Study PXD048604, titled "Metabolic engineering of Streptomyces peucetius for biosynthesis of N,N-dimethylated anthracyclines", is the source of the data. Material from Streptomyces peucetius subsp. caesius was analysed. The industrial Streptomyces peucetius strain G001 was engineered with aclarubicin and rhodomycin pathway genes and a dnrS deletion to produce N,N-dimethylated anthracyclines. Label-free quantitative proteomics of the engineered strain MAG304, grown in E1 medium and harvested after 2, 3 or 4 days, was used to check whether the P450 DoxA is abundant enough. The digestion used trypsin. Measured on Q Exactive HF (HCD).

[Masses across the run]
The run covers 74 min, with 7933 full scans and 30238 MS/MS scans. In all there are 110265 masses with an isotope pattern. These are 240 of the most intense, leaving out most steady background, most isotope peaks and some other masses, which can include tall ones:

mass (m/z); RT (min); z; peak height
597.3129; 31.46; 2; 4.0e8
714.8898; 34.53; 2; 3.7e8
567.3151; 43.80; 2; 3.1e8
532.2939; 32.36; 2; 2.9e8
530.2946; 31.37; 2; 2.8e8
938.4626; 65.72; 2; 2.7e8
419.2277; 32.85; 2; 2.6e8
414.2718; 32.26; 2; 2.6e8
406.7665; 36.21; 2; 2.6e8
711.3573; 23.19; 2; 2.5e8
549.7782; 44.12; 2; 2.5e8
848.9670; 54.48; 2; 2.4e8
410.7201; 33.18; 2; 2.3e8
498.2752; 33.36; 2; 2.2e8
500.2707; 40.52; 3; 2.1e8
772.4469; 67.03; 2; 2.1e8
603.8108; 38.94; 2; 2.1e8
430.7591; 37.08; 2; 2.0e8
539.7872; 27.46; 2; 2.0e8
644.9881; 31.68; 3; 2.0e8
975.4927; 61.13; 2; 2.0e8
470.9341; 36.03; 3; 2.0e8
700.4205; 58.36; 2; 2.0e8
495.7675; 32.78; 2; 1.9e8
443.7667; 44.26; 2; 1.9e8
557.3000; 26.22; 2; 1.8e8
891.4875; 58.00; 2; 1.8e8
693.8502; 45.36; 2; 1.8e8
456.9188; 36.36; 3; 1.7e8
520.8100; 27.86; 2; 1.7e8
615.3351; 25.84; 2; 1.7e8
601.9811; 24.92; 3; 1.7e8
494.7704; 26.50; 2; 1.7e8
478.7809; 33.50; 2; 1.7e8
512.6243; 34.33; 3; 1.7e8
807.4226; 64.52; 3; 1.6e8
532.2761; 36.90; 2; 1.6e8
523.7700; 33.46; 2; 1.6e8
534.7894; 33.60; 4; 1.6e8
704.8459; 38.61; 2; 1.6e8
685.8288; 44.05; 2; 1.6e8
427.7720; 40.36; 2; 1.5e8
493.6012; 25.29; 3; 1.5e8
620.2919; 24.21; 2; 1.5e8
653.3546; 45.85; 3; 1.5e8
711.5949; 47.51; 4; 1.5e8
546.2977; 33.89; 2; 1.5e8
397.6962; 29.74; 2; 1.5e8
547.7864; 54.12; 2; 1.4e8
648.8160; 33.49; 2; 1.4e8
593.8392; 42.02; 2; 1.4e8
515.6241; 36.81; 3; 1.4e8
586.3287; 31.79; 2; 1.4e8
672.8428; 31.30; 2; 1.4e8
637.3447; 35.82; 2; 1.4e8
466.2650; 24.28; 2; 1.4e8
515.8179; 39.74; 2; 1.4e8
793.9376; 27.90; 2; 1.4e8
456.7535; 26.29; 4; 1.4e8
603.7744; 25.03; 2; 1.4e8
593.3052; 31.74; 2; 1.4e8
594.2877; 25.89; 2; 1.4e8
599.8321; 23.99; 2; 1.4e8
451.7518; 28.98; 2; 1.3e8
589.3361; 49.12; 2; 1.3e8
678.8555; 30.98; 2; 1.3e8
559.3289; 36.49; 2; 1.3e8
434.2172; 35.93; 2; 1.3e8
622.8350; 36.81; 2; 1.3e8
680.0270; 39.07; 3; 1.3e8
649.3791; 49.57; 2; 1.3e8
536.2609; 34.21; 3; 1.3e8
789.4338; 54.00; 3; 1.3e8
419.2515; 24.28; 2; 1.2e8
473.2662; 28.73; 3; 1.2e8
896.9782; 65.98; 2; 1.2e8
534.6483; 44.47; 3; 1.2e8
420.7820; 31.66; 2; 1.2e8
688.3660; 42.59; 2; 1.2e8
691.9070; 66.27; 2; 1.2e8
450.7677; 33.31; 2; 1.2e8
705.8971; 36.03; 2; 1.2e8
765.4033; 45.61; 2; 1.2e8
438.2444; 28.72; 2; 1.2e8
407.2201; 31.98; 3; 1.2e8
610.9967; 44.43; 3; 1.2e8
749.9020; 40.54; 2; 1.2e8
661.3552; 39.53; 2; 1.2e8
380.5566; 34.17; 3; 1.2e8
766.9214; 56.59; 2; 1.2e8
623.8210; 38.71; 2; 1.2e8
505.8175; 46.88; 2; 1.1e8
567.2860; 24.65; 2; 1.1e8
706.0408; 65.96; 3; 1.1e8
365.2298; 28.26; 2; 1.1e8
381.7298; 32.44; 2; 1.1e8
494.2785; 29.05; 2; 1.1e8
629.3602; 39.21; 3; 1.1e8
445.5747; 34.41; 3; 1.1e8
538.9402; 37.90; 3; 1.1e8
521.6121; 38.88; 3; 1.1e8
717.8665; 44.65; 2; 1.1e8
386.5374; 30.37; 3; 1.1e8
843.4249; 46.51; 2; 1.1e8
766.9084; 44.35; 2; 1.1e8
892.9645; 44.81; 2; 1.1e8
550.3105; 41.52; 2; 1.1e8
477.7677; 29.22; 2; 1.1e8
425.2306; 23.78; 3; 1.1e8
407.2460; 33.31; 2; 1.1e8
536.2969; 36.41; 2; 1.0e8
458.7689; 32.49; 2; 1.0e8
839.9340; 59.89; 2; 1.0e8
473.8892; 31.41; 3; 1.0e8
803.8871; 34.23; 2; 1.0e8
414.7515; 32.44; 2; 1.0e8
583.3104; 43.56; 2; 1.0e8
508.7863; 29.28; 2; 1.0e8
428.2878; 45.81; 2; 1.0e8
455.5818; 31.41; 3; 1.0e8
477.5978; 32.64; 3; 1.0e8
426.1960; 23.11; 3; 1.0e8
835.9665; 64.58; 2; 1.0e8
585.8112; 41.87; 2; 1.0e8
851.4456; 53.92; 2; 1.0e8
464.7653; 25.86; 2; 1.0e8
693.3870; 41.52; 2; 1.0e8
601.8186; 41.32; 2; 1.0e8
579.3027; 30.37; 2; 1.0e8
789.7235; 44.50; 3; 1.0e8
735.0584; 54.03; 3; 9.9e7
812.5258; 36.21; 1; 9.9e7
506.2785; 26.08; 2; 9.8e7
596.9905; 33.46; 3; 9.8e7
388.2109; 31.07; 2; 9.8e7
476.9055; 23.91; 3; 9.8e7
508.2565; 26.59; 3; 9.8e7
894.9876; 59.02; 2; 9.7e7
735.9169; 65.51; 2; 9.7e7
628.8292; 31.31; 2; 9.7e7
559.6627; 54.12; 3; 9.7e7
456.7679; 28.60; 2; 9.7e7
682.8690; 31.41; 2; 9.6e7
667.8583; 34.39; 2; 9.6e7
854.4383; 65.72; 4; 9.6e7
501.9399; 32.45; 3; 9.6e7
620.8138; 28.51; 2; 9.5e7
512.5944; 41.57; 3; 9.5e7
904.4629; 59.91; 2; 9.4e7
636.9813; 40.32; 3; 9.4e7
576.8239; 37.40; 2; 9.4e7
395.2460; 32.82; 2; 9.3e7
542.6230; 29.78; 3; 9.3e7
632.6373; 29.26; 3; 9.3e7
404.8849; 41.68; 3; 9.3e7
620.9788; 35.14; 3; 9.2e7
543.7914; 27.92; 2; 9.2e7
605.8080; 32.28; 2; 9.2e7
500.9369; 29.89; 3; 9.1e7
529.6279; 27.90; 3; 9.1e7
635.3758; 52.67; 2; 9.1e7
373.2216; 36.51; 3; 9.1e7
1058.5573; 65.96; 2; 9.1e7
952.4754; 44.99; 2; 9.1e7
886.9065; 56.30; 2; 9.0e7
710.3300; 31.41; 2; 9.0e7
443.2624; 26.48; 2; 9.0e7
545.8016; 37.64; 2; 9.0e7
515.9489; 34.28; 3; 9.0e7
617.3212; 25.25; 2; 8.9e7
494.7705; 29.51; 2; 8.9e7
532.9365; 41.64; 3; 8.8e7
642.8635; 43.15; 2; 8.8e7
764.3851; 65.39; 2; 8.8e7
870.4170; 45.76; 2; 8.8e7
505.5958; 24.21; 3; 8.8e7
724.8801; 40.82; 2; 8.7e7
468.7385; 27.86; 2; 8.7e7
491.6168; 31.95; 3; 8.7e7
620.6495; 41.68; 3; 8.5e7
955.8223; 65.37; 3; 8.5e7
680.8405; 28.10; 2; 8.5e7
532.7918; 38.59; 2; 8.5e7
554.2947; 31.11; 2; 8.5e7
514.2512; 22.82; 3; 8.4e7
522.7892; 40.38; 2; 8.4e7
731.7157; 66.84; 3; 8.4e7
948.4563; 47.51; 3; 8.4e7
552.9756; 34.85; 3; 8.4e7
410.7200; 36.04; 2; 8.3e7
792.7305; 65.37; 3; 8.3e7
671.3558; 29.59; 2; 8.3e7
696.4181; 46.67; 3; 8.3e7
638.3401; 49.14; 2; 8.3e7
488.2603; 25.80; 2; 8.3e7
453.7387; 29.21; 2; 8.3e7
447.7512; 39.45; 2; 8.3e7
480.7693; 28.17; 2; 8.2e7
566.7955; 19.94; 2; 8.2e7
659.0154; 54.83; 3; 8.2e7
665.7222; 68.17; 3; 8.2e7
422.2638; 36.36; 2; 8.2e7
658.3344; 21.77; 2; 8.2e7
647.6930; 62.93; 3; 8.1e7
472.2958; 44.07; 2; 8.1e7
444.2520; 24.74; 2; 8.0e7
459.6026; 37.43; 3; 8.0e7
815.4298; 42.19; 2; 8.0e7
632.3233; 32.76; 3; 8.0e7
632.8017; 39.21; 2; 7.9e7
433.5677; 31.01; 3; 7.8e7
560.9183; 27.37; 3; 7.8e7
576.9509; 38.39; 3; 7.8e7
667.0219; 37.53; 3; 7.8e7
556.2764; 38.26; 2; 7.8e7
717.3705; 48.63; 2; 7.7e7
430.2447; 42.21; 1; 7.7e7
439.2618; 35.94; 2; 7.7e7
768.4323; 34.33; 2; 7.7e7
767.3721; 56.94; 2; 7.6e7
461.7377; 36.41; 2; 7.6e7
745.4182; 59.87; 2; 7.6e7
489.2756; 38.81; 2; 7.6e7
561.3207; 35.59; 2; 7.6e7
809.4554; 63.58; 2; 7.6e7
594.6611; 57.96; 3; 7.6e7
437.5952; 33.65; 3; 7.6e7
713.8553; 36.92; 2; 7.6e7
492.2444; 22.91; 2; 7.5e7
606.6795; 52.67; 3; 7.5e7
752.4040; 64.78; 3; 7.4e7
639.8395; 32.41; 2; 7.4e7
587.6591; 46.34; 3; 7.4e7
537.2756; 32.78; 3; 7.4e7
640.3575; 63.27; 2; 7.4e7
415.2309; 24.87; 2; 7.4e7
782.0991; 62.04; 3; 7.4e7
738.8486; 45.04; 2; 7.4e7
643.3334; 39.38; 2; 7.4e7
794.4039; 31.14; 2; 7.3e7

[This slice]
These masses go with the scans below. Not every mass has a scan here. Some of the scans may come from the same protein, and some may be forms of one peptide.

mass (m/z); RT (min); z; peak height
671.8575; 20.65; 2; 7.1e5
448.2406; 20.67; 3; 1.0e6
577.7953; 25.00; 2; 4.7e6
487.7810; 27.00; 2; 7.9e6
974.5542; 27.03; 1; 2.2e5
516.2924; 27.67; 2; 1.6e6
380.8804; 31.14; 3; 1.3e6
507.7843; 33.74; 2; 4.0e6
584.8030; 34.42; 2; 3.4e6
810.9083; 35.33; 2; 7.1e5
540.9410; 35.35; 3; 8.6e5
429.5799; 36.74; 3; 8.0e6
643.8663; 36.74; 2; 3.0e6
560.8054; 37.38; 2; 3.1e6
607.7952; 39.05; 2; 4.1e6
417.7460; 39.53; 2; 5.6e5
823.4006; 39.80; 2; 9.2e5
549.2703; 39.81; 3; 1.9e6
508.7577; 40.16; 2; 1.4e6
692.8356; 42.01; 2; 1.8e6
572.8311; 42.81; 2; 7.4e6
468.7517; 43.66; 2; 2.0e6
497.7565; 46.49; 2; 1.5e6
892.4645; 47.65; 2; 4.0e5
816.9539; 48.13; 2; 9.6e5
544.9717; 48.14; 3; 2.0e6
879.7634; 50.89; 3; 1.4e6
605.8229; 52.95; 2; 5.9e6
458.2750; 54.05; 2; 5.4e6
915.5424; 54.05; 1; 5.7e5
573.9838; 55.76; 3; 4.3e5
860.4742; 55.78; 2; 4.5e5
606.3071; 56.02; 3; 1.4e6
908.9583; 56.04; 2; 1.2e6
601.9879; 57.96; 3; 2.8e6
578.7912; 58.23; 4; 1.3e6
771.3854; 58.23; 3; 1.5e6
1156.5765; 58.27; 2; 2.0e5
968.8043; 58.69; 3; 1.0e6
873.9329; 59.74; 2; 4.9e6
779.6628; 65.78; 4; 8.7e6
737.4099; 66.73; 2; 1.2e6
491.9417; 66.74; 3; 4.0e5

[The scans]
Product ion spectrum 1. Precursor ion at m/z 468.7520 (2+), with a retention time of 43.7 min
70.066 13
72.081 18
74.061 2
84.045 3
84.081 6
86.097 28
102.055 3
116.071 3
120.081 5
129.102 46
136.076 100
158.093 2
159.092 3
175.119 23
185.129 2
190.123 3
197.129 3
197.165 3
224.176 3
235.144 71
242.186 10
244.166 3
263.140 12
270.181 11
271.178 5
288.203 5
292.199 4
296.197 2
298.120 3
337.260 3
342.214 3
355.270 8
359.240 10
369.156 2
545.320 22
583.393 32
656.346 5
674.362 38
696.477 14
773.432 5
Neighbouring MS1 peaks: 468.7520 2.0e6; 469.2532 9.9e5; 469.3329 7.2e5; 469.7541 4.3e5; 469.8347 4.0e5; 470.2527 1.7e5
Leading candidate: YVEWALR
Confidence: 0.99
Explained peaks: y1 (175.12), y2 (288.20), y3 (359.24), y4 (545.32), y5 (674.36), y6 (773.43), b2 (263.14), y1-NH3 (158.09), y2-NH3 (271.18), y3-NH3 (342.21), y5-H2O (656.35), a2 (235.14), internal-AL (185.13), V immonium (72.08), E-H2O immonium (84.05), L/I immonium (86.10), E immonium (102.06), Y immonium (136.08), W immonium (159.09)

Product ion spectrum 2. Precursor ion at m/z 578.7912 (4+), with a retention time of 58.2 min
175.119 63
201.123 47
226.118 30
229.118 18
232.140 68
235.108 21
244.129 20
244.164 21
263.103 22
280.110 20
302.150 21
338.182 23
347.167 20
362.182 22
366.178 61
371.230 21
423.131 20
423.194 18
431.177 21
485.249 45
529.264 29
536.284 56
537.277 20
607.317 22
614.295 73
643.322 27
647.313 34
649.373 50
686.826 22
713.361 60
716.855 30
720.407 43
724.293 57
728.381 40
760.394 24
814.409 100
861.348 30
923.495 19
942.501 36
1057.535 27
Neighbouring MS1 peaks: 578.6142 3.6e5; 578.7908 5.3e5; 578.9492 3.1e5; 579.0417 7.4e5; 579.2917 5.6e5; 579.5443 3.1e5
Leading candidate: IDHIGIAC(+57.02)FDLDKTVEFYR
Confidence: 0.99
Explained peaks: y1 (175.12), y2 (338.18), y3 (485.25), y4 (614.30), y5 (713.36), y6 (814.41), y7 (942.50), y8 (1057.54), y8++ (529.26), y10++ (643.32), y11++ (716.86), b2 (229.12), b3 (366.18), b5 (536.28), b6 (649.37), b7 (720.41), a2 (201.12), internal-FD-CO (235.11), internal-DK (244.13), internal-FD (263.10), internal-C(+57.02)FD (423.13)

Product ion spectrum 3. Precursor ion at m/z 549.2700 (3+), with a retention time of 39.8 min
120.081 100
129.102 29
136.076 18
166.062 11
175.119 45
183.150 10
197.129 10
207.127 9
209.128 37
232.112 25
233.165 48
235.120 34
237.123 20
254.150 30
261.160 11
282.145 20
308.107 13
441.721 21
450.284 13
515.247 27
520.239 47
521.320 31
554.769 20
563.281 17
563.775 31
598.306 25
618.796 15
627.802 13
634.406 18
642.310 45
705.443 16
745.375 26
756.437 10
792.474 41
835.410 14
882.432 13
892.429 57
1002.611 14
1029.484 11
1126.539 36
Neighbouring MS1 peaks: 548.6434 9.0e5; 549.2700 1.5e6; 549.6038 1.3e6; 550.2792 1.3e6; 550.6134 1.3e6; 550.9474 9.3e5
Leading candidate: LFC(+57.02)VPHGGGGPSSFAR
Confidence: 0.90
Explained peaks: y1 (175.12), y9 (835.41), y10 (892.43), y11 (1029.48), y11++ (515.25), y12 (1126.54), y12++ (563.78), b2 (261.16), y12-H2O++ (554.77), a2 (233.17), F immonium (120.08)

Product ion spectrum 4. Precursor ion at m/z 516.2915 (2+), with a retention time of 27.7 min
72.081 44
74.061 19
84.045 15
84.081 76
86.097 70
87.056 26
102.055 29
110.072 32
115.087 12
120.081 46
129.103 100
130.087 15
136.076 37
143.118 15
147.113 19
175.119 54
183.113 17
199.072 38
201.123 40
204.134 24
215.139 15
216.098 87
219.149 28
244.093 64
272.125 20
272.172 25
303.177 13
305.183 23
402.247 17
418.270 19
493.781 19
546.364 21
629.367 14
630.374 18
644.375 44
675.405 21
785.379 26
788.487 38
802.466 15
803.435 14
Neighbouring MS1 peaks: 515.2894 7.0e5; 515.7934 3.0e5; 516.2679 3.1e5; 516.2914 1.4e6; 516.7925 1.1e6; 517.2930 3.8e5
Leading candidate: (+57.02)-GELEKLTGK
Confidence: 0.55
Competing matches: GE(+57.02)LEKLTGK (prob. 0.15); anything else (prob. 0.30)
Positional isomers that this scan does not fully resolve.
Explained peaks for the first candidate: y1 (147.11), y2 (204.13), y3 (305.18), y4 (418.27), y5 (546.36), y6 (675.41), y7 (788.49), b2 (244.09), y1-H2O (129.10), y1-NH3 (130.09), y4-NH3++ (201.12), a1 (87.06), a2 (216.10), T immonium (74.06), E-H2O immonium (84.05), K-NH3 immonium (84.08), L/I immonium (86.10), E immonium (102.06)

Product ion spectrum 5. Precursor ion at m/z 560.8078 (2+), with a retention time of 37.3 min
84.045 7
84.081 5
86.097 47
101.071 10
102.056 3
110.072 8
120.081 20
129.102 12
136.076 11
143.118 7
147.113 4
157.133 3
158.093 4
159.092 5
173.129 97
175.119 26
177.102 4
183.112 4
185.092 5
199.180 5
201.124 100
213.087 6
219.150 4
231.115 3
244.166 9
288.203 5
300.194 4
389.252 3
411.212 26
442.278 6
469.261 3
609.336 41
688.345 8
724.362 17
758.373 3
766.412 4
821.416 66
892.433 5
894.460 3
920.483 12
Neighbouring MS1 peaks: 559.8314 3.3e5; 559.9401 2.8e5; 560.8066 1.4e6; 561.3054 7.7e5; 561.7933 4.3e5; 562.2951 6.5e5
Leading candidate: TVVPDGYTLR
Confidence: 0.90
Explained peaks: y1 (175.12), y2 (288.20), y3 (389.25), y5 (609.34), y6 (724.36), y7 (821.42), y7++ (411.21), y8 (920.48), b2 (201.12), b3 (300.19), y1-NH3 (158.09), b2-H2O (183.11), a2 (173.13), internal-PD-CO (185.09), internal-PD (213.09), L/I immonium (86.10), Y immonium (136.08)

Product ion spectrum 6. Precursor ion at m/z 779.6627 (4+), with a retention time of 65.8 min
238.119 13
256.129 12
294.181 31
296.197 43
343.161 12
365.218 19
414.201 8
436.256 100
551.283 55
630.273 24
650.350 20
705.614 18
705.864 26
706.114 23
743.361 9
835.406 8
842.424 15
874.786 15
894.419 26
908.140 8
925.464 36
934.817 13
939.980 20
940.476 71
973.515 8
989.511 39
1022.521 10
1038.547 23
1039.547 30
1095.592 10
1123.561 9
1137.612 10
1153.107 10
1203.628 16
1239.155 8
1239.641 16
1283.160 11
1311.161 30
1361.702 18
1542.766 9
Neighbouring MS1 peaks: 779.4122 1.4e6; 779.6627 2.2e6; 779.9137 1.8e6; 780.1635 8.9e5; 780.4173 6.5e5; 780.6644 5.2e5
Leading candidate: VPVPTGSATDLVVEVSREVTK(+58.01)DEVNAAFK
Confidence: 0.30
Competing matches: anything else (prob. 0.70)
Explained peaks: y2 (294.18), y3 (365.22), y4 (436.26), y14+++ (551.28), y16++ (940.48), y18++ (1039.55), y22++ (1239.64), y23++ (1283.16), y24+++ (874.79), y26++++ (705.86), b3 (296.20), b10 (925.46), b11 (1038.55), b12 (1137.61), internal-PTG-H2O (238.12), internal-PTG (256.13), internal-EVN (343.16), internal-EVNA (414.20), y26++++ M+1 (706.11)

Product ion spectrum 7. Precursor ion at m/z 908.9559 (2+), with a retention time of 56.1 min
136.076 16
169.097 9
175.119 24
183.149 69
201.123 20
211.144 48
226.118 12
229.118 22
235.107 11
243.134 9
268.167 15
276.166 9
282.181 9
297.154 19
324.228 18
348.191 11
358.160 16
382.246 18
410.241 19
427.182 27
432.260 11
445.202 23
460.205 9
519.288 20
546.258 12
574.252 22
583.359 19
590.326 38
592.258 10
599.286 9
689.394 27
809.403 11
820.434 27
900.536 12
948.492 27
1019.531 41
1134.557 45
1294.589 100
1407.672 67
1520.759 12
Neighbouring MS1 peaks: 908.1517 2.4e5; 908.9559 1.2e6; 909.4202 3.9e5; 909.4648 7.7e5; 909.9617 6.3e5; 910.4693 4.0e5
Leading candidate: AGAPILC(+57.02)DAQMVASGVTR
Confidence: 0.99
Explained peaks: y1 (175.12), y2 (276.17), y4 (432.26), y5 (519.29), y6 (590.33), y7 (689.39), y8 (820.43), y9 (948.49), y10 (1019.53), y11 (1134.56), y12 (1294.59), y13 (1407.67), y14 (1520.76), y15++ (809.40), b4 (297.15), b5 (410.24), a5 (382.25), internal-AP (169.10), internal-PI-CO (183.15), internal-VT (201.12), internal-PI (211.14), internal-GAP (226.12), internal-API (282.18), internal-PIL (324.23), internal-PILC(+57.02)D (599.29)

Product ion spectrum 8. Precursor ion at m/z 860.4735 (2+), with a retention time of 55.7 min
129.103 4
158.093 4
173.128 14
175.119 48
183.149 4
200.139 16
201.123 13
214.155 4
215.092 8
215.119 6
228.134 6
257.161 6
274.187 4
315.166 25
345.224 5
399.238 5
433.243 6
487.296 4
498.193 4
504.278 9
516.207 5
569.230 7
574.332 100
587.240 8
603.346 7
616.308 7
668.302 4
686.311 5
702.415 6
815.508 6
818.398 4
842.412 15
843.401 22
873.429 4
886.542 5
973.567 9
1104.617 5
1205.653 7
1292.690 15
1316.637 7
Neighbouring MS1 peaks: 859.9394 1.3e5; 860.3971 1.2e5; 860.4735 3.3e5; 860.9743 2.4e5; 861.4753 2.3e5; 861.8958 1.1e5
Leading candidate: TVNISTMSAIVVAGTGAK
Confidence: 0.99
Explained peaks: y5 (433.24), y6 (504.28), y7 (603.35), y8 (702.42), y10 (886.54), y11 (973.57), y12 (1104.62), y13 (1205.65), y14 (1292.69), b2 (201.12), b3 (315.17), y1-H2O (129.10), y2-H2O (200.14), y3-H2O (257.16), a2 (173.13), internal-VAG (228.13)

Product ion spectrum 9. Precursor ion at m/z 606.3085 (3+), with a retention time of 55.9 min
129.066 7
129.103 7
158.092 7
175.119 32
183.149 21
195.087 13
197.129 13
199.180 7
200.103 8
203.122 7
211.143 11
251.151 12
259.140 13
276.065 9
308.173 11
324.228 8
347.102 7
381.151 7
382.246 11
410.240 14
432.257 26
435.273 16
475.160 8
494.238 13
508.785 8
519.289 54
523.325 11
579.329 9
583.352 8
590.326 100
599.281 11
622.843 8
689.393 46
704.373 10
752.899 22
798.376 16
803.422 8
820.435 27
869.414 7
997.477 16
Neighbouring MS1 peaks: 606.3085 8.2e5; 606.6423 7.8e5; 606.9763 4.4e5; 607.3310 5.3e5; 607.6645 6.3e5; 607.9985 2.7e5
Same neutral mass as scan 7, at another charge and at about the same time. Recurring here: scan 7's b5, y1, y4, y5, y6, y7 and y8.
Leading candidate: AGAPILC(+57.02)DAQMVASGVTR
Confidence: 0.99
Explained peaks: y1 (175.12), y4 (432.26), y5 (519.29), y6 (590.33), y7 (689.39), y8 (820.44), b2 (129.07), b3 (200.10), b5 (410.24), b6 (523.33), b8 (798.38), b9 (869.41), b10 (997.48), y1-NH3 (158.09), y2-NH3 (259.14), a5 (382.25), internal-PI-CO (183.15), internal-PI (211.14), internal-C(+57.02)D (276.07), internal-PIL (324.23), internal-C(+57.02)DA (347.10), internal-C(+57.02)DAQ (475.16)

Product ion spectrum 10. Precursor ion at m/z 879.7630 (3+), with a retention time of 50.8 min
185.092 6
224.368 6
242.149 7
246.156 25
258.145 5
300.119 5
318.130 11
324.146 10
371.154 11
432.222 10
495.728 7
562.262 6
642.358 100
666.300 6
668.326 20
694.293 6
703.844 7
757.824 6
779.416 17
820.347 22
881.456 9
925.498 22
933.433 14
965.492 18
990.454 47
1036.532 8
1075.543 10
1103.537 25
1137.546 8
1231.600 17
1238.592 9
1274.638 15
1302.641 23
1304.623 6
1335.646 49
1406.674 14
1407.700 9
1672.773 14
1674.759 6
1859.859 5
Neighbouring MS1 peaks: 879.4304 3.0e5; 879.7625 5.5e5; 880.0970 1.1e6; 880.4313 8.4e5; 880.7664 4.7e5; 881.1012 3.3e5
Leading candidate: none found

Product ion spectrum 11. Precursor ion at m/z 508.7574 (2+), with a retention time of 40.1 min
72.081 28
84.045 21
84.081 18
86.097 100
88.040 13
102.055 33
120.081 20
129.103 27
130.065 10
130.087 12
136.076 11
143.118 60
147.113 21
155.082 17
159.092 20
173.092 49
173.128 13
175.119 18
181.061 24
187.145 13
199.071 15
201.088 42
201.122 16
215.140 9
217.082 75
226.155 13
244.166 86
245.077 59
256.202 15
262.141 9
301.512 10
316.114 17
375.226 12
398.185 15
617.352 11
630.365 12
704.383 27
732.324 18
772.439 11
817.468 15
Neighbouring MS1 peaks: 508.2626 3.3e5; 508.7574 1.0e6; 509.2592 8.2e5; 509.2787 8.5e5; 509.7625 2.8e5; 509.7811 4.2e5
Leading candidate: DEAAWSIPK
Confidence: 0.99
Explained peaks: y1 (147.11), y2 (244.17), y5 (630.37), y7 (772.44), b2 (245.08), b3 (316.11), y1-H2O (129.10), y1-NH3 (130.09), y2-H2O (226.16), a1 (88.04), a2 (217.08), internal-EA-CO (173.09), internal-SI-CO (173.13), internal-EA (201.09), internal-SI (201.12), E-H2O immonium (84.05), K-NH3 immonium (84.08), L/I immonium (86.10), E immonium (102.06), W immonium (159.09)

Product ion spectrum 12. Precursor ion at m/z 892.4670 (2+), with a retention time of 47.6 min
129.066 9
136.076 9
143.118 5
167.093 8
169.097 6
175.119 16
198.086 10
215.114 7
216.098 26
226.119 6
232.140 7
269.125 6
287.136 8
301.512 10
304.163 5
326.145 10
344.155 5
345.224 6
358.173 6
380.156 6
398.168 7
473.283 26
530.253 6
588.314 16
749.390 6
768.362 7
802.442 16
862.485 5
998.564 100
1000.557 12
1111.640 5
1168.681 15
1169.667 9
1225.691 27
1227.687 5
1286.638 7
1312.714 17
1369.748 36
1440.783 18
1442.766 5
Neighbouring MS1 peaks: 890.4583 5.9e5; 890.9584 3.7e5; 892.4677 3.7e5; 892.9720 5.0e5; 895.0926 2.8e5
Leading candidate: GASQAGSGGLPVTIDQLGR
Confidence: 0.99
Explained peaks: y1 (175.12), y2 (232.14), y3 (345.22), y4 (473.28), y5 (588.31), y7 (802.44), y9 (998.56), y10 (1111.64), y11 (1168.68), y12 (1225.69), y13 (1312.71), y14 (1369.75), y15 (1440.78), b2 (129.07), b3 (216.10), b4 (344.16), y2-NH3 (215.11), b3-H2O (198.09), b4-H2O (326.15), b5-NH3 (398.17), b10-H2O (768.36), internal-ASQ-H2O (269.13), internal-ASQ (287.14), internal-ASQA (358.17)

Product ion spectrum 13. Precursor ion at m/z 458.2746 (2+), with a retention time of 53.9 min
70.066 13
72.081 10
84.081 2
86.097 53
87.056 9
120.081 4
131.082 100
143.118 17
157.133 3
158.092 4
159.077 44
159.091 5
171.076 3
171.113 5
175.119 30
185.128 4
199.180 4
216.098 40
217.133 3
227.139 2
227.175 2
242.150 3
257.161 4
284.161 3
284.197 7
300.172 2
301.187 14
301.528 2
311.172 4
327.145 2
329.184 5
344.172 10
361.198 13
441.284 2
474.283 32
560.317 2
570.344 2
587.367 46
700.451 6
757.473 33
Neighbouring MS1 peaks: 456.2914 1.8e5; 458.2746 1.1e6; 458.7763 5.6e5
Leading candidate: SAGLLLWR
Confidence: 0.99
Explained peaks: y1 (175.12), y2 (361.20), y3 (474.28), y4 (587.37), y5 (700.45), y6 (757.47), b2 (159.08), b3 (216.10), b4 (329.18), y1-NH3 (158.09), y2-NH3 (344.17), y4-NH3 (570.34), b4-H2O (311.17), a2 (131.08), a4 (301.19), internal-GL-CO (143.12), internal-GL (171.11), internal-LL-CO (199.18), internal-LL (227.18), internal-AGL (242.15), internal-GLL (284.20), internal-LW (300.17), L/I immonium (86.10), W immonium (159.09)

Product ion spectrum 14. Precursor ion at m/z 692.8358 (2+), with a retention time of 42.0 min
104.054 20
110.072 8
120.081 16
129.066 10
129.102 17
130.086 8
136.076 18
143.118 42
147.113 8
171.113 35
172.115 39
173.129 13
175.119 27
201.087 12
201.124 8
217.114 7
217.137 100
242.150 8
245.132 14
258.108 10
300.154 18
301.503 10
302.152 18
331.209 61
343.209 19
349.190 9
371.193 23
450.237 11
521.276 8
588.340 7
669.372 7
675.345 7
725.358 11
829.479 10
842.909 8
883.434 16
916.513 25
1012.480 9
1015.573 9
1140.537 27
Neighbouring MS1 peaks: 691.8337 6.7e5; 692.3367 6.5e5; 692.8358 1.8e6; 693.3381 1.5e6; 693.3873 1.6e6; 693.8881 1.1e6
Leading candidate: MIGAEGTGFATAMK
Confidence: 0.99
Explained peaks: y1 (147.11), y3 (349.19), y4 (450.24), y5 (521.28), y7 (725.36), y9 (883.43), y10 (1012.48), y12 (1140.54), b2 (245.13), b3 (302.15), y1-H2O (129.10), y1-NH3 (130.09), a2 (217.14), internal-IGA (242.15), internal-GAE (258.11), M immonium (104.05), F immonium (120.08)
Looks chimeric with: AVEAVSGALLEQAK [z=2] - b2 (171.11), b3 (300.15), b4 (371.19), y8 (829.48), y9 (916.51), y10 (1015.57)

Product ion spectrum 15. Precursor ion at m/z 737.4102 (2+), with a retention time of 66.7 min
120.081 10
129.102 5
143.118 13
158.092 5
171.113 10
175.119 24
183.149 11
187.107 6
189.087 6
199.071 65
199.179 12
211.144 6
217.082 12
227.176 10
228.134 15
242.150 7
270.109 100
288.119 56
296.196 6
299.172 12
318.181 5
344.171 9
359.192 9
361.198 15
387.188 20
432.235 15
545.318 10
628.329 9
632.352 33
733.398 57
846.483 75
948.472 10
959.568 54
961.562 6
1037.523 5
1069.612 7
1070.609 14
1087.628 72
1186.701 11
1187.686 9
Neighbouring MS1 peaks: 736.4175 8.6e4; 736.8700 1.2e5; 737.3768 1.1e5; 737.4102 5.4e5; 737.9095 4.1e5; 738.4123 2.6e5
Leading candidate: DTAVQLLTSLAWR
Confidence: 0.99
Explained peaks: y1 (175.12), y2 (361.20), y3 (432.24), y4 (545.32), y5 (632.35), y6 (733.40), y7 (846.48), y8 (959.57), y9 (1087.63), y10 (1186.70), b2 (217.08), b3 (288.12), b4 (387.19), b6 (628.33), y1-NH3 (158.09), y2-NH3 (344.17), y9-H2O (1069.61), b2-H2O (199.07), b3-H2O (270.11), a2 (189.09), a4 (359.19), internal-AV-CO (143.12), internal-AV (171.11), internal-LL-CO (199.18), internal-LL (227.18), internal-VQ (228.13), internal-QL (242.15), internal-AVQ (299.17)

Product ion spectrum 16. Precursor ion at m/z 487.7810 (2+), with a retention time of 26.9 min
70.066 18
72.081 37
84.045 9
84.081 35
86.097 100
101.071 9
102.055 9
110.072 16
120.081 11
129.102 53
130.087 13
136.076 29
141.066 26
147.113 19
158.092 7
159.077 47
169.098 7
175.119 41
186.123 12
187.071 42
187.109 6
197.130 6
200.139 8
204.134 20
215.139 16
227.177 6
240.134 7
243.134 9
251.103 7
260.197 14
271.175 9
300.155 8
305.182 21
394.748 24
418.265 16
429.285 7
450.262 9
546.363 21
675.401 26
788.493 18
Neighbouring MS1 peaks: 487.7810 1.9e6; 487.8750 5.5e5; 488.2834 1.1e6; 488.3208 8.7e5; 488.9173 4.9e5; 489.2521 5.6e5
Leading candidate: GELEKLTGK
Confidence: 0.99
Explained peaks: y1 (147.11), y2 (204.13), y3 (305.18), y4 (418.27), y5 (546.36), y6 (675.40), y7 (788.49), y7++ (394.75), b2 (187.07), b3 (300.16), y1-H2O (129.10), y1-NH3 (130.09), y2-H2O (186.12), y2-NH3 (187.11), y8-H2O++ (450.26), a2 (159.08), internal-LT-H2O (197.13), internal-LT (215.14), internal-EL (243.13), E-H2O immonium (84.05), K-NH3 immonium (84.08), L/I immonium (86.10), E immonium (102.06)

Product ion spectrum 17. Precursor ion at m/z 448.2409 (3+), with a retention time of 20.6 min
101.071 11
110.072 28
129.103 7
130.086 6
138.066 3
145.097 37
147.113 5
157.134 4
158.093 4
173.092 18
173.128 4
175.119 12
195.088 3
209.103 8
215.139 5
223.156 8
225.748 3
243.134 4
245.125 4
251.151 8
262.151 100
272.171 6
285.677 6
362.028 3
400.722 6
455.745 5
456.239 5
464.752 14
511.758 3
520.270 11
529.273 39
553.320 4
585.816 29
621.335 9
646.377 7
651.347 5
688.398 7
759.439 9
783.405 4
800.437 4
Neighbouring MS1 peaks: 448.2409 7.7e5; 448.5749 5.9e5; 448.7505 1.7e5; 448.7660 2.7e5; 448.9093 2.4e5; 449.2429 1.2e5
Leading candidate: TAIEQTEAARPR
Confidence: 0.99
Explained peaks: y1 (175.12), y2 (272.17), y5++ (285.68), y7 (800.44), y7++ (400.72), y8++ (464.75), y9++ (529.27), y10++ (585.82), y11++ (621.34), b2 (173.09), y1-NH3 (158.09), y5-NH3 (553.32), y7-NH3 (783.41), y8-H2O++ (455.75), y8-NH3++ (456.24), y9-H2O++ (520.27), a2 (145.10), internal-IE-CO (215.14), internal-IE (243.13), Q immonium (101.07)

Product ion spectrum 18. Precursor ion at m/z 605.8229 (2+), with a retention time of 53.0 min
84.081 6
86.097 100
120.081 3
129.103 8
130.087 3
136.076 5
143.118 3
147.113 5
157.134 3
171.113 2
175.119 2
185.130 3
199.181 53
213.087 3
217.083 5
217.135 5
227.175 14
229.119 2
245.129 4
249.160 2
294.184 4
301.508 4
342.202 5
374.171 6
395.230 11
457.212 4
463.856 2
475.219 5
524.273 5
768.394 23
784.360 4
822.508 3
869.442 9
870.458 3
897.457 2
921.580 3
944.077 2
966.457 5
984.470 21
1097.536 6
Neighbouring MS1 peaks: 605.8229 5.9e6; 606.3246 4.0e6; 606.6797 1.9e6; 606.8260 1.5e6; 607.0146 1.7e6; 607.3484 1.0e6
Leading candidate: ILDTPFETFK
Confidence: 0.99
Explained peaks: y1 (147.11), y2 (294.18), y3 (395.23), y4 (524.27), y6 (768.39), y7 (869.44), y8 (984.47), b2 (227.18), b3 (342.20), y1-H2O (129.10), y1-NH3 (130.09), y8-H2O (966.46), a2 (199.18), internal-DT (217.08), internal-PF-CO (217.14), internal-LD (229.12), internal-PF (245.13), internal-PFE (374.17), internal-TPFE (475.22), K-NH3 immonium (84.08), L/I immonium (86.10), F immonium (120.08)

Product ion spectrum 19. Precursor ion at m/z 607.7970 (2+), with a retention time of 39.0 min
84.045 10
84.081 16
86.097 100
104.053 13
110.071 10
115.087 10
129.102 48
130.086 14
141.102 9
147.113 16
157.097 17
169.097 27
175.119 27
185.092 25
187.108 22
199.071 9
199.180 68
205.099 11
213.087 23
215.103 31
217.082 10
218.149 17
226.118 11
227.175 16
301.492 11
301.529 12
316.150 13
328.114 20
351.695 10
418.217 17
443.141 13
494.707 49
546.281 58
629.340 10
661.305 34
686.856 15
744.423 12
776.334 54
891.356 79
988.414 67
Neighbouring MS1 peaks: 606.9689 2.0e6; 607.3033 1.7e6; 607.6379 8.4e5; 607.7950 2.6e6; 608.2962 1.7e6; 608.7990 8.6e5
Leading candidate: LLPDDDGAGWR
Confidence: 0.99
Explained peaks: y1 (175.12), y3 (418.22), y5 (546.28), y6 (661.31), y7 (776.33), y8 (891.36), y9 (988.41), y9++ (494.71), b2 (227.18), a2 (199.18), internal-PD-CO (185.09), internal-PD (213.09), internal-PDD (328.11), internal-PDDD (443.14), L/I immonium (86.10)

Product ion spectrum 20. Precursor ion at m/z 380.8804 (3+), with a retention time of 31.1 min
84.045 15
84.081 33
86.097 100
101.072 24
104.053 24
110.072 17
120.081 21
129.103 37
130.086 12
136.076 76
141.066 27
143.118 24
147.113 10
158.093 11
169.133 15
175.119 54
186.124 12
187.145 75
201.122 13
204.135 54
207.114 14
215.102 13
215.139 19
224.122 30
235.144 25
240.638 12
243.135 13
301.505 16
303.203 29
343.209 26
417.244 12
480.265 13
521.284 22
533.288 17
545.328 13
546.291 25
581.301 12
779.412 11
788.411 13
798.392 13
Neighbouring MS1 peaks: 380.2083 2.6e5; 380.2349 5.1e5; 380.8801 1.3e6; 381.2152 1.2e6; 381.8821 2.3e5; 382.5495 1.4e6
Leading candidate: YVVDALHPAR
Confidence: 0.85
Competing matches: anything else (prob. 0.15)
Explained peaks: y1 (175.12), y3 (343.21), y4 (480.27), y4++ (240.64), y7 (779.41), y1-NH3 (158.09), a2 (235.14), L/I immonium (86.10), H immonium (110.07), Y immonium (136.08)

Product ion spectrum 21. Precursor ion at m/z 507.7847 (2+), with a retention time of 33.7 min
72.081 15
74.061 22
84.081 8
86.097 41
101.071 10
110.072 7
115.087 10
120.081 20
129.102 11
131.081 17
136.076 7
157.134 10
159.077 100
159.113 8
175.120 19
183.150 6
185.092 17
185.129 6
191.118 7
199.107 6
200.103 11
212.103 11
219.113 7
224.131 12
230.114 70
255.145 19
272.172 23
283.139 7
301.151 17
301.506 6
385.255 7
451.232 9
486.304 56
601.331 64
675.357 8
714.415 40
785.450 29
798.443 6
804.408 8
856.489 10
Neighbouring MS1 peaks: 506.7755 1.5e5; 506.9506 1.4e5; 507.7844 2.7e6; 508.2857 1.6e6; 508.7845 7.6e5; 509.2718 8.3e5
Leading candidate: TGAALDTLPR
Confidence: 0.99
Explained peaks: y1 (175.12), y2 (272.17), y3 (385.26), y4 (486.30), y5 (601.33), y6 (714.42), y7 (785.45), y8 (856.49), b2 (159.08), b3 (230.11), b4 (301.15), y2-NH3 (255.15), b3-H2O (212.10), b4-H2O (283.14), a1 (74.06), a2 (131.08), internal-AL-CO (157.13), internal-AL (185.13), internal-GAA (200.10), L/I immonium (86.10)

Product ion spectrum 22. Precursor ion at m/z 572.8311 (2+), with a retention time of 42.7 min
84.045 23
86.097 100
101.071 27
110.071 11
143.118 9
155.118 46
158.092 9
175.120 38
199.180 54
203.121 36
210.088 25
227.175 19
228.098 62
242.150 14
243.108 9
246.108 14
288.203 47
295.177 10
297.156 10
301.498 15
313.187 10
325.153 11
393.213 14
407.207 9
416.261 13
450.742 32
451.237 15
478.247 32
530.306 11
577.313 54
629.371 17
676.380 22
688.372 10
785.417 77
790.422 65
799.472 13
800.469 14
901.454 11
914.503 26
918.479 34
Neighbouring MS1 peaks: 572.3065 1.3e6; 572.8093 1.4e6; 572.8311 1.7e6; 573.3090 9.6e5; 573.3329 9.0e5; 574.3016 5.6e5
Leading candidate: LLQNVVATMR
Confidence: 0.99
Explained peaks: y1 (175.12), y3 (407.21), y4 (478.25), y5 (577.31), y6 (676.38), y7 (790.42), y8 (918.48), b2 (227.18), y1-NH3 (158.09), y8-NH3 (901.45), y8-H2O++ (450.74), y8-NH3++ (451.24), a2 (199.18), internal-LQ (242.15), internal-QN (243.11), internal-NVV (313.19), Q-NH3 immonium (84.05), L/I immonium (86.10), Q immonium (101.07)
Looks chimeric with: VMDGLVNGALR [z=2] - y2 (288.20), y4 (416.26), y5 (530.31), y6 (629.37), y9 (914.50)

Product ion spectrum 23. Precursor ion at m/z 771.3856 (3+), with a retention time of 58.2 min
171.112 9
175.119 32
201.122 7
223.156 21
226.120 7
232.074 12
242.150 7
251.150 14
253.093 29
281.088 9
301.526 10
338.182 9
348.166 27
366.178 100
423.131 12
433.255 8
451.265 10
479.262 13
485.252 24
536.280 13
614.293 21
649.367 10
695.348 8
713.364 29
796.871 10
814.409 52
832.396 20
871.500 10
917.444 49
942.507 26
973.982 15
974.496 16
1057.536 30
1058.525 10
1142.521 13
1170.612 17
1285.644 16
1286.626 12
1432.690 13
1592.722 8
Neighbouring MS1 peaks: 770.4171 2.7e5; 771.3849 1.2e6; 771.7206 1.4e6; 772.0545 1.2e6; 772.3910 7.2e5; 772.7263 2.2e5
The same neutral mass as scan 2, in a different charge state and at about the same time. The peaks in common include that scan's y1, y2, y3, y4, y5, y6, y7 and y8.
Leading candidate: IDHIGIAC(+57.02)FDLDKTVEFYR
Confidence: 0.99
Explained peaks: y1 (175.12), y2 (338.18), y3 (485.25), y4 (614.29), y5 (713.36), y6 (814.41), y7 (942.51), y8 (1057.54), y9 (1170.61), y10 (1285.64), y11 (1432.69), y12 (1592.72), y12++ (796.87), y13++ (832.40), y15++ (917.44), y16++ (973.98), b3 (366.18), b4 (479.26), b5 (536.28), b6 (649.37), b10 (1142.52), y5-H2O (695.35), b3-H2O (348.17), a2 (201.12), a4 (451.27), internal-IG (171.11), internal-HI-CO (223.16), internal-AC(+57.02) (232.07), internal-GIA (242.15), internal-HI (251.15), internal-DH (253.09), internal-C(+57.02)FD (423.13)

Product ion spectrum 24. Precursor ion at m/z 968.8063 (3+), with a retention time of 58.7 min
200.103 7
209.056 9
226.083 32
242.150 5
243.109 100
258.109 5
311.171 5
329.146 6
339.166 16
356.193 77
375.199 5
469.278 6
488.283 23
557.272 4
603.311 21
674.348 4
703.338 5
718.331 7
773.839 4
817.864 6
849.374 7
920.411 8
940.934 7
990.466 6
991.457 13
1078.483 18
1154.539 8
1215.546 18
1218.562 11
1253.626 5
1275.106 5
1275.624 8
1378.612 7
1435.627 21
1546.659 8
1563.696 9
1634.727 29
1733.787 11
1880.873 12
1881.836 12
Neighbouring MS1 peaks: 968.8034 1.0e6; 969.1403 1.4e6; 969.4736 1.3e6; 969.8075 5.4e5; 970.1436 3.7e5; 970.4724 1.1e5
Leading candidate: NQLLGAAQEVFVAQGYHSAAMDDIAER
Confidence: 0.99
Explained peaks: y3 (375.20), y4 (488.28), y5 (603.31), y6 (718.33), y7 (849.37), y8 (920.41), y9 (991.46), y10 (1078.48), y11 (1215.55), y12 (1378.61), y13 (1435.63), y14 (1563.70), y15 (1634.73), y15++ (817.86), y16 (1733.79), y17 (1880.87), y17++ (940.93), y18++ (990.47), y21++ (1154.54), y23++ (1218.56), y24++ (1275.11), b2 (243.11), b3 (356.19), b4 (469.28), y14-NH3 (1546.66), y14-NH3++ (773.84), b2-NH3 (226.08), b3-NH3 (339.17), internal-AQ (200.10), internal-QL (242.15), internal-QE (258.11), internal-AQE (329.15)

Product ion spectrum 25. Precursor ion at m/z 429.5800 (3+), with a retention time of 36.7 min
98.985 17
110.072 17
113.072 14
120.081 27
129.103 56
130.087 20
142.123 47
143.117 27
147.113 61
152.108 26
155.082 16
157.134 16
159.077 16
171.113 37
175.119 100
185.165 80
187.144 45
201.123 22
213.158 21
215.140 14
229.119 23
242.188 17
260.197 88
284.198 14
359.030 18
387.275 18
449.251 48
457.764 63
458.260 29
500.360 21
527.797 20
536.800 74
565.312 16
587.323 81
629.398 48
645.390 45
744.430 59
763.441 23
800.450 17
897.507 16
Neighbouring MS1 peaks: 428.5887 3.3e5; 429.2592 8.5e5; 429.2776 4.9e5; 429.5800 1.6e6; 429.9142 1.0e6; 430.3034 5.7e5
Leading candidate: LTGTPPLRFER
Confidence: 0.90
Explained peaks: y1 (175.12), y7++ (457.76), y9++ (536.80), y10++ (587.32), b2 (215.14), y6-NH3 (800.45), y7-NH3++ (449.25), y9-H2O++ (527.80), a2 (187.14), F immonium (120.08)

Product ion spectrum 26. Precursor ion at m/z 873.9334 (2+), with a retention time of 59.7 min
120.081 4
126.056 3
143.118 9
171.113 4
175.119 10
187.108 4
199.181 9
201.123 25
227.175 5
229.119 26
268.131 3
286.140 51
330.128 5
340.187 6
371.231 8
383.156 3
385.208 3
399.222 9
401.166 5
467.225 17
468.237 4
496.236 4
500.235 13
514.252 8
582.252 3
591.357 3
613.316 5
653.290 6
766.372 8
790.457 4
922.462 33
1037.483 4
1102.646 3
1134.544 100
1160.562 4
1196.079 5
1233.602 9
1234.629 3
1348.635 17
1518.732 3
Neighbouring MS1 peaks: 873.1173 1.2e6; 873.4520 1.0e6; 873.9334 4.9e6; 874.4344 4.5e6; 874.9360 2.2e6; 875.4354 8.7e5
Leading candidate: DLGIDVPDGVLADYER
Confidence: 0.99
Explained peaks: y1 (175.12), y3 (467.23), y4 (582.25), y5 (653.29), y6 (766.37), y8 (922.46), y9 (1037.48), y10 (1134.54), y11 (1233.60), y12 (1348.64), y14 (1518.73), b2 (229.12), b3 (286.14), b4 (399.22), b5 (514.25), b6 (613.32), b3-H2O (268.13), b5-H2O (496.24), a2 (201.12), a4 (371.23), internal-LG-CO (143.12), internal-LG (171.11), internal-GIDV (385.21)

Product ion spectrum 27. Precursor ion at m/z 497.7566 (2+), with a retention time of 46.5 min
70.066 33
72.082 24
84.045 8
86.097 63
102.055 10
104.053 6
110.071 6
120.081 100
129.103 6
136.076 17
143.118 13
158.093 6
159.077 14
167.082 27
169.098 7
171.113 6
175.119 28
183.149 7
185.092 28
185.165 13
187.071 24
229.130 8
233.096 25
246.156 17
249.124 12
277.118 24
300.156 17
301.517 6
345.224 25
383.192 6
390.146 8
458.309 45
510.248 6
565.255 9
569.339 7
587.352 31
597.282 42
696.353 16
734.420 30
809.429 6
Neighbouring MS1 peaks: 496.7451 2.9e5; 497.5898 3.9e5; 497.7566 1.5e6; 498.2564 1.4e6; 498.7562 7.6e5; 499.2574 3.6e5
Leading candidate: EMFELVAR
Confidence: 0.99
Explained peaks: y1 (175.12), y2 (246.16), y3 (345.22), y4 (458.31), y5 (587.35), y6 (734.42), y1-NH3 (158.09), y2-NH3 (229.13), y5-H2O (569.34), b3-H2O (390.15), a1 (102.06), a2 (233.10), internal-VA-CO (143.12), internal-VA (171.11), internal-FE-CO (249.12), internal-FE (277.12), V immonium (72.08), E-H2O immonium (84.05), L/I immonium (86.10), M immonium (104.05), F immonium (120.08)

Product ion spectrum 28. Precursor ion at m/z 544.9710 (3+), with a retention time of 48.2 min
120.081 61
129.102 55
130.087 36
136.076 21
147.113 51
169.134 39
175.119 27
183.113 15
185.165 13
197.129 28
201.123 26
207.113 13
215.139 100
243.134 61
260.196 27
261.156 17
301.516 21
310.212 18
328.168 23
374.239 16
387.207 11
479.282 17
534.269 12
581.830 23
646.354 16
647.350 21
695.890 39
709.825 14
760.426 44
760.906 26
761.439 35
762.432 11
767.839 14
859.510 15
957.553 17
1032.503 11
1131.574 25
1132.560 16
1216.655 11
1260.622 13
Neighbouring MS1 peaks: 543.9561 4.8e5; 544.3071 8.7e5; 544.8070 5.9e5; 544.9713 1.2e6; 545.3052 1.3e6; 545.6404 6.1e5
Leading candidate: IEVEGDRIVTFNLK
Confidence: 0.99
Explained peaks: y1 (147.11), y2 (260.20), y3 (374.24), y4++ (261.16), y10++ (581.83), y11++ (646.35), y12++ (695.89), b2 (243.13), y1-H2O (129.10), y1-NH3 (130.09), a2 (215.14), internal-VT-H2O (183.11), internal-VT (201.12), F immonium (120.08)
Looks chimeric with: MPVILC(+57.02)INK [z=2] - b3 (328.17), y4 (534.27), y5 (647.35), y7 (859.51)

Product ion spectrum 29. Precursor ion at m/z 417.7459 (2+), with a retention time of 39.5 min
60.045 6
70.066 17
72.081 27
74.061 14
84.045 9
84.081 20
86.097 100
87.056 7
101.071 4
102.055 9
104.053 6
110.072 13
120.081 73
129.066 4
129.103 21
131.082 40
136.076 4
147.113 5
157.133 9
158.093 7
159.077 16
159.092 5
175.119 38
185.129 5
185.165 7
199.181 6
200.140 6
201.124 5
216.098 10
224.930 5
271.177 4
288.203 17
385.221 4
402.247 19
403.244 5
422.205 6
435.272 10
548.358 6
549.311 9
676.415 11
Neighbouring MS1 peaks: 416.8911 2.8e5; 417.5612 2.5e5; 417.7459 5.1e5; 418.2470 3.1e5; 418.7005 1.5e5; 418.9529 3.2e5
Leading candidate: SAGALFIR
Confidence: 0.99
Explained peaks: y1 (175.12), y2 (288.20), y3 (435.27), y4 (548.36), y6 (676.42), b2 (159.08), b3 (216.10), y1-NH3 (158.09), y2-NH3 (271.18), a1 (60.05), a2 (131.08), internal-AG-CO (101.07), internal-AG (129.07), internal-AL-CO (157.13), internal-AL (185.13), L/I immonium (86.10), F immonium (120.08)

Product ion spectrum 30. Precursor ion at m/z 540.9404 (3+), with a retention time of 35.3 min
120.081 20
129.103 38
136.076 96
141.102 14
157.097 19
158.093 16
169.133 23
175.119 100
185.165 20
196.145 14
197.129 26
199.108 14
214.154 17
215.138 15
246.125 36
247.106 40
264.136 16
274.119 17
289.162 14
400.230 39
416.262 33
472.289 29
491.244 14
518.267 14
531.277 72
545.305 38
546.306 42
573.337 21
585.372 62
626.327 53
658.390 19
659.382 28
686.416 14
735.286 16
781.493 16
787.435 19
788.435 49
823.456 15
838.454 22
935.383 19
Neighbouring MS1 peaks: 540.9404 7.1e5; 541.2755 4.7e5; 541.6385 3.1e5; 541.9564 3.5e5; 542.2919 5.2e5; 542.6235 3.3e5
Leading candidate: NRDAEGYELTPSLR
Confidence: 0.90
Explained peaks: y1 (175.12), y4 (472.29), y5 (573.34), y6 (686.42), b8 (935.38), y1-NH3 (158.09), Y immonium (136.08)

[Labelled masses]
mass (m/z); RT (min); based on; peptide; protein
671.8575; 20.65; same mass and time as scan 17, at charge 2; TAIEQTEAARPR; TetR/AcrR family transcriptional regulator (A0ABY6IBK4)
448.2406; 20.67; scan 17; TAIEQTEAARPR; TetR/AcrR family transcriptional regulator (A0ABY6IBK4)
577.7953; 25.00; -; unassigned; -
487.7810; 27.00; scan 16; GELEKLTGK; -
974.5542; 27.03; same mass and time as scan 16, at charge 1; GELEKLTGK; -
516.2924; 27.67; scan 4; (+57.02)-GELEKLTGK (uncertain); -
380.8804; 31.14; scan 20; YVVDALHPAR; -
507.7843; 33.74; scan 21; TGAALDTLPR; O-methyltransferase (A0ABY6I4E5)
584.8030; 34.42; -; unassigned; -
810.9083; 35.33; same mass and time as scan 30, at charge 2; NRDAEGYELTPSLR; -
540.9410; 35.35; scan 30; NRDAEGYELTPSLR; -
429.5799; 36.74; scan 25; LTGTPPLRFER; -
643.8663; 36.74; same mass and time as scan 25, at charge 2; LTGTPPLRFER; -
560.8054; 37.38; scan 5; TVVPDGYTLR; -
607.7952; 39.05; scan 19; LLPDDDGAGWR; -
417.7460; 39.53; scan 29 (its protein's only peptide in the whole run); SAGALFIR; cbiQ (rests on one peptide)
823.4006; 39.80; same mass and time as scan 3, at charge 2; LFC(+57.02)VPHGGGGPSSFAR; -
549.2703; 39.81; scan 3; LFC(+57.02)VPHGGGGPSSFAR; -
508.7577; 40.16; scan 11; DEAAWSIPK; NUDIX domain-containing protein (A0ABY6IEW4)
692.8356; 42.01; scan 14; MIGAEGTGFATAMK; Acyl-CoA dehydrogenase (A0ABY6I660)
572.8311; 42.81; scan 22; LLQNVVATMR; -
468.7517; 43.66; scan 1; YVEWALR; O-methyltransferase (A0ABY6I4E5)
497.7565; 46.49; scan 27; EMFELVAR; O-methyltransferase (A0ABY6I4E5)
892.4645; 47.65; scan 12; GASQAGSGGLPVTIDQLGR; -
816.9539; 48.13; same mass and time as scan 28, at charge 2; IEVEGDRIVTFNLK; -
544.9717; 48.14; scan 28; IEVEGDRIVTFNLK; -
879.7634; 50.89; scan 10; unassigned; -
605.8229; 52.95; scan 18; ILDTPFETFK; -
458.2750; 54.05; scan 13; SAGLLLWR; NUDIX domain-containing protein (A0ABY6IEW4)
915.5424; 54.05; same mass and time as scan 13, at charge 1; SAGLLLWR; NUDIX domain-containing protein (A0ABY6IEW4)
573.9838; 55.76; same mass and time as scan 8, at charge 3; TVNISTMSAIVVAGTGAK; -
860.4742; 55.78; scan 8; TVNISTMSAIVVAGTGAK; -
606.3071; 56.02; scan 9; AGAPILC(+57.02)DAQMVASGVTR; -
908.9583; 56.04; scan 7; AGAPILC(+57.02)DAQMVASGVTR; -
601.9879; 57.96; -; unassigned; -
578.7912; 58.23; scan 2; IDHIGIAC(+57.02)FDLDKTVEFYR; -
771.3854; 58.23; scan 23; IDHIGIAC(+57.02)FDLDKTVEFYR; -
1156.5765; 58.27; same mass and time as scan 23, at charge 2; IDHIGIAC(+57.02)FDLDKTVEFYR; -
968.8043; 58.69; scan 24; NQLLGAAQEVFVAQGYHSAAMDDIAER; TetR/AcrR family transcriptional regulator (A0ABY6IBK4)
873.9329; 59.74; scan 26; DLGIDVPDGVLADYER; -
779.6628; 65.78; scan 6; VPVPTGSATDLVVEVSREVTK(+58.01)DEVNAAFK (only a guess); -
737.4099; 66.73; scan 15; DTAVQLLTSLAWR; TetR/AcrR family transcriptional regulator (A0ABY6IBK4)
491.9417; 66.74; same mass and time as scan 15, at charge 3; DTAVQLLTSLAWR; TetR/AcrR family transcriptional regulator (A0ABY6IBK4)

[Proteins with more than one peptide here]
- Scans 1, 21 and 27: 3 peptides of O-methyltransferase (OGH68_10310, A0ABY6I4E5). These scans cover residues 115-124, 149-155 and 189-196 of its 223 residues.
- Scans 11 and 13: 2 peptides of NUDIX domain-containing protein (OGH68_31500, A0ABY6IEW4). These scans cover residues 6-13 and 35-43 of its 153 residues.
- Scans 15, 17 and 24: 3 peptides of TetR/AcrR family transcriptional regulator (OGH68_24145, A0ABY6IBK4). These scans cover residues 2-13, 24-50 and 188-200 of its 214 residues.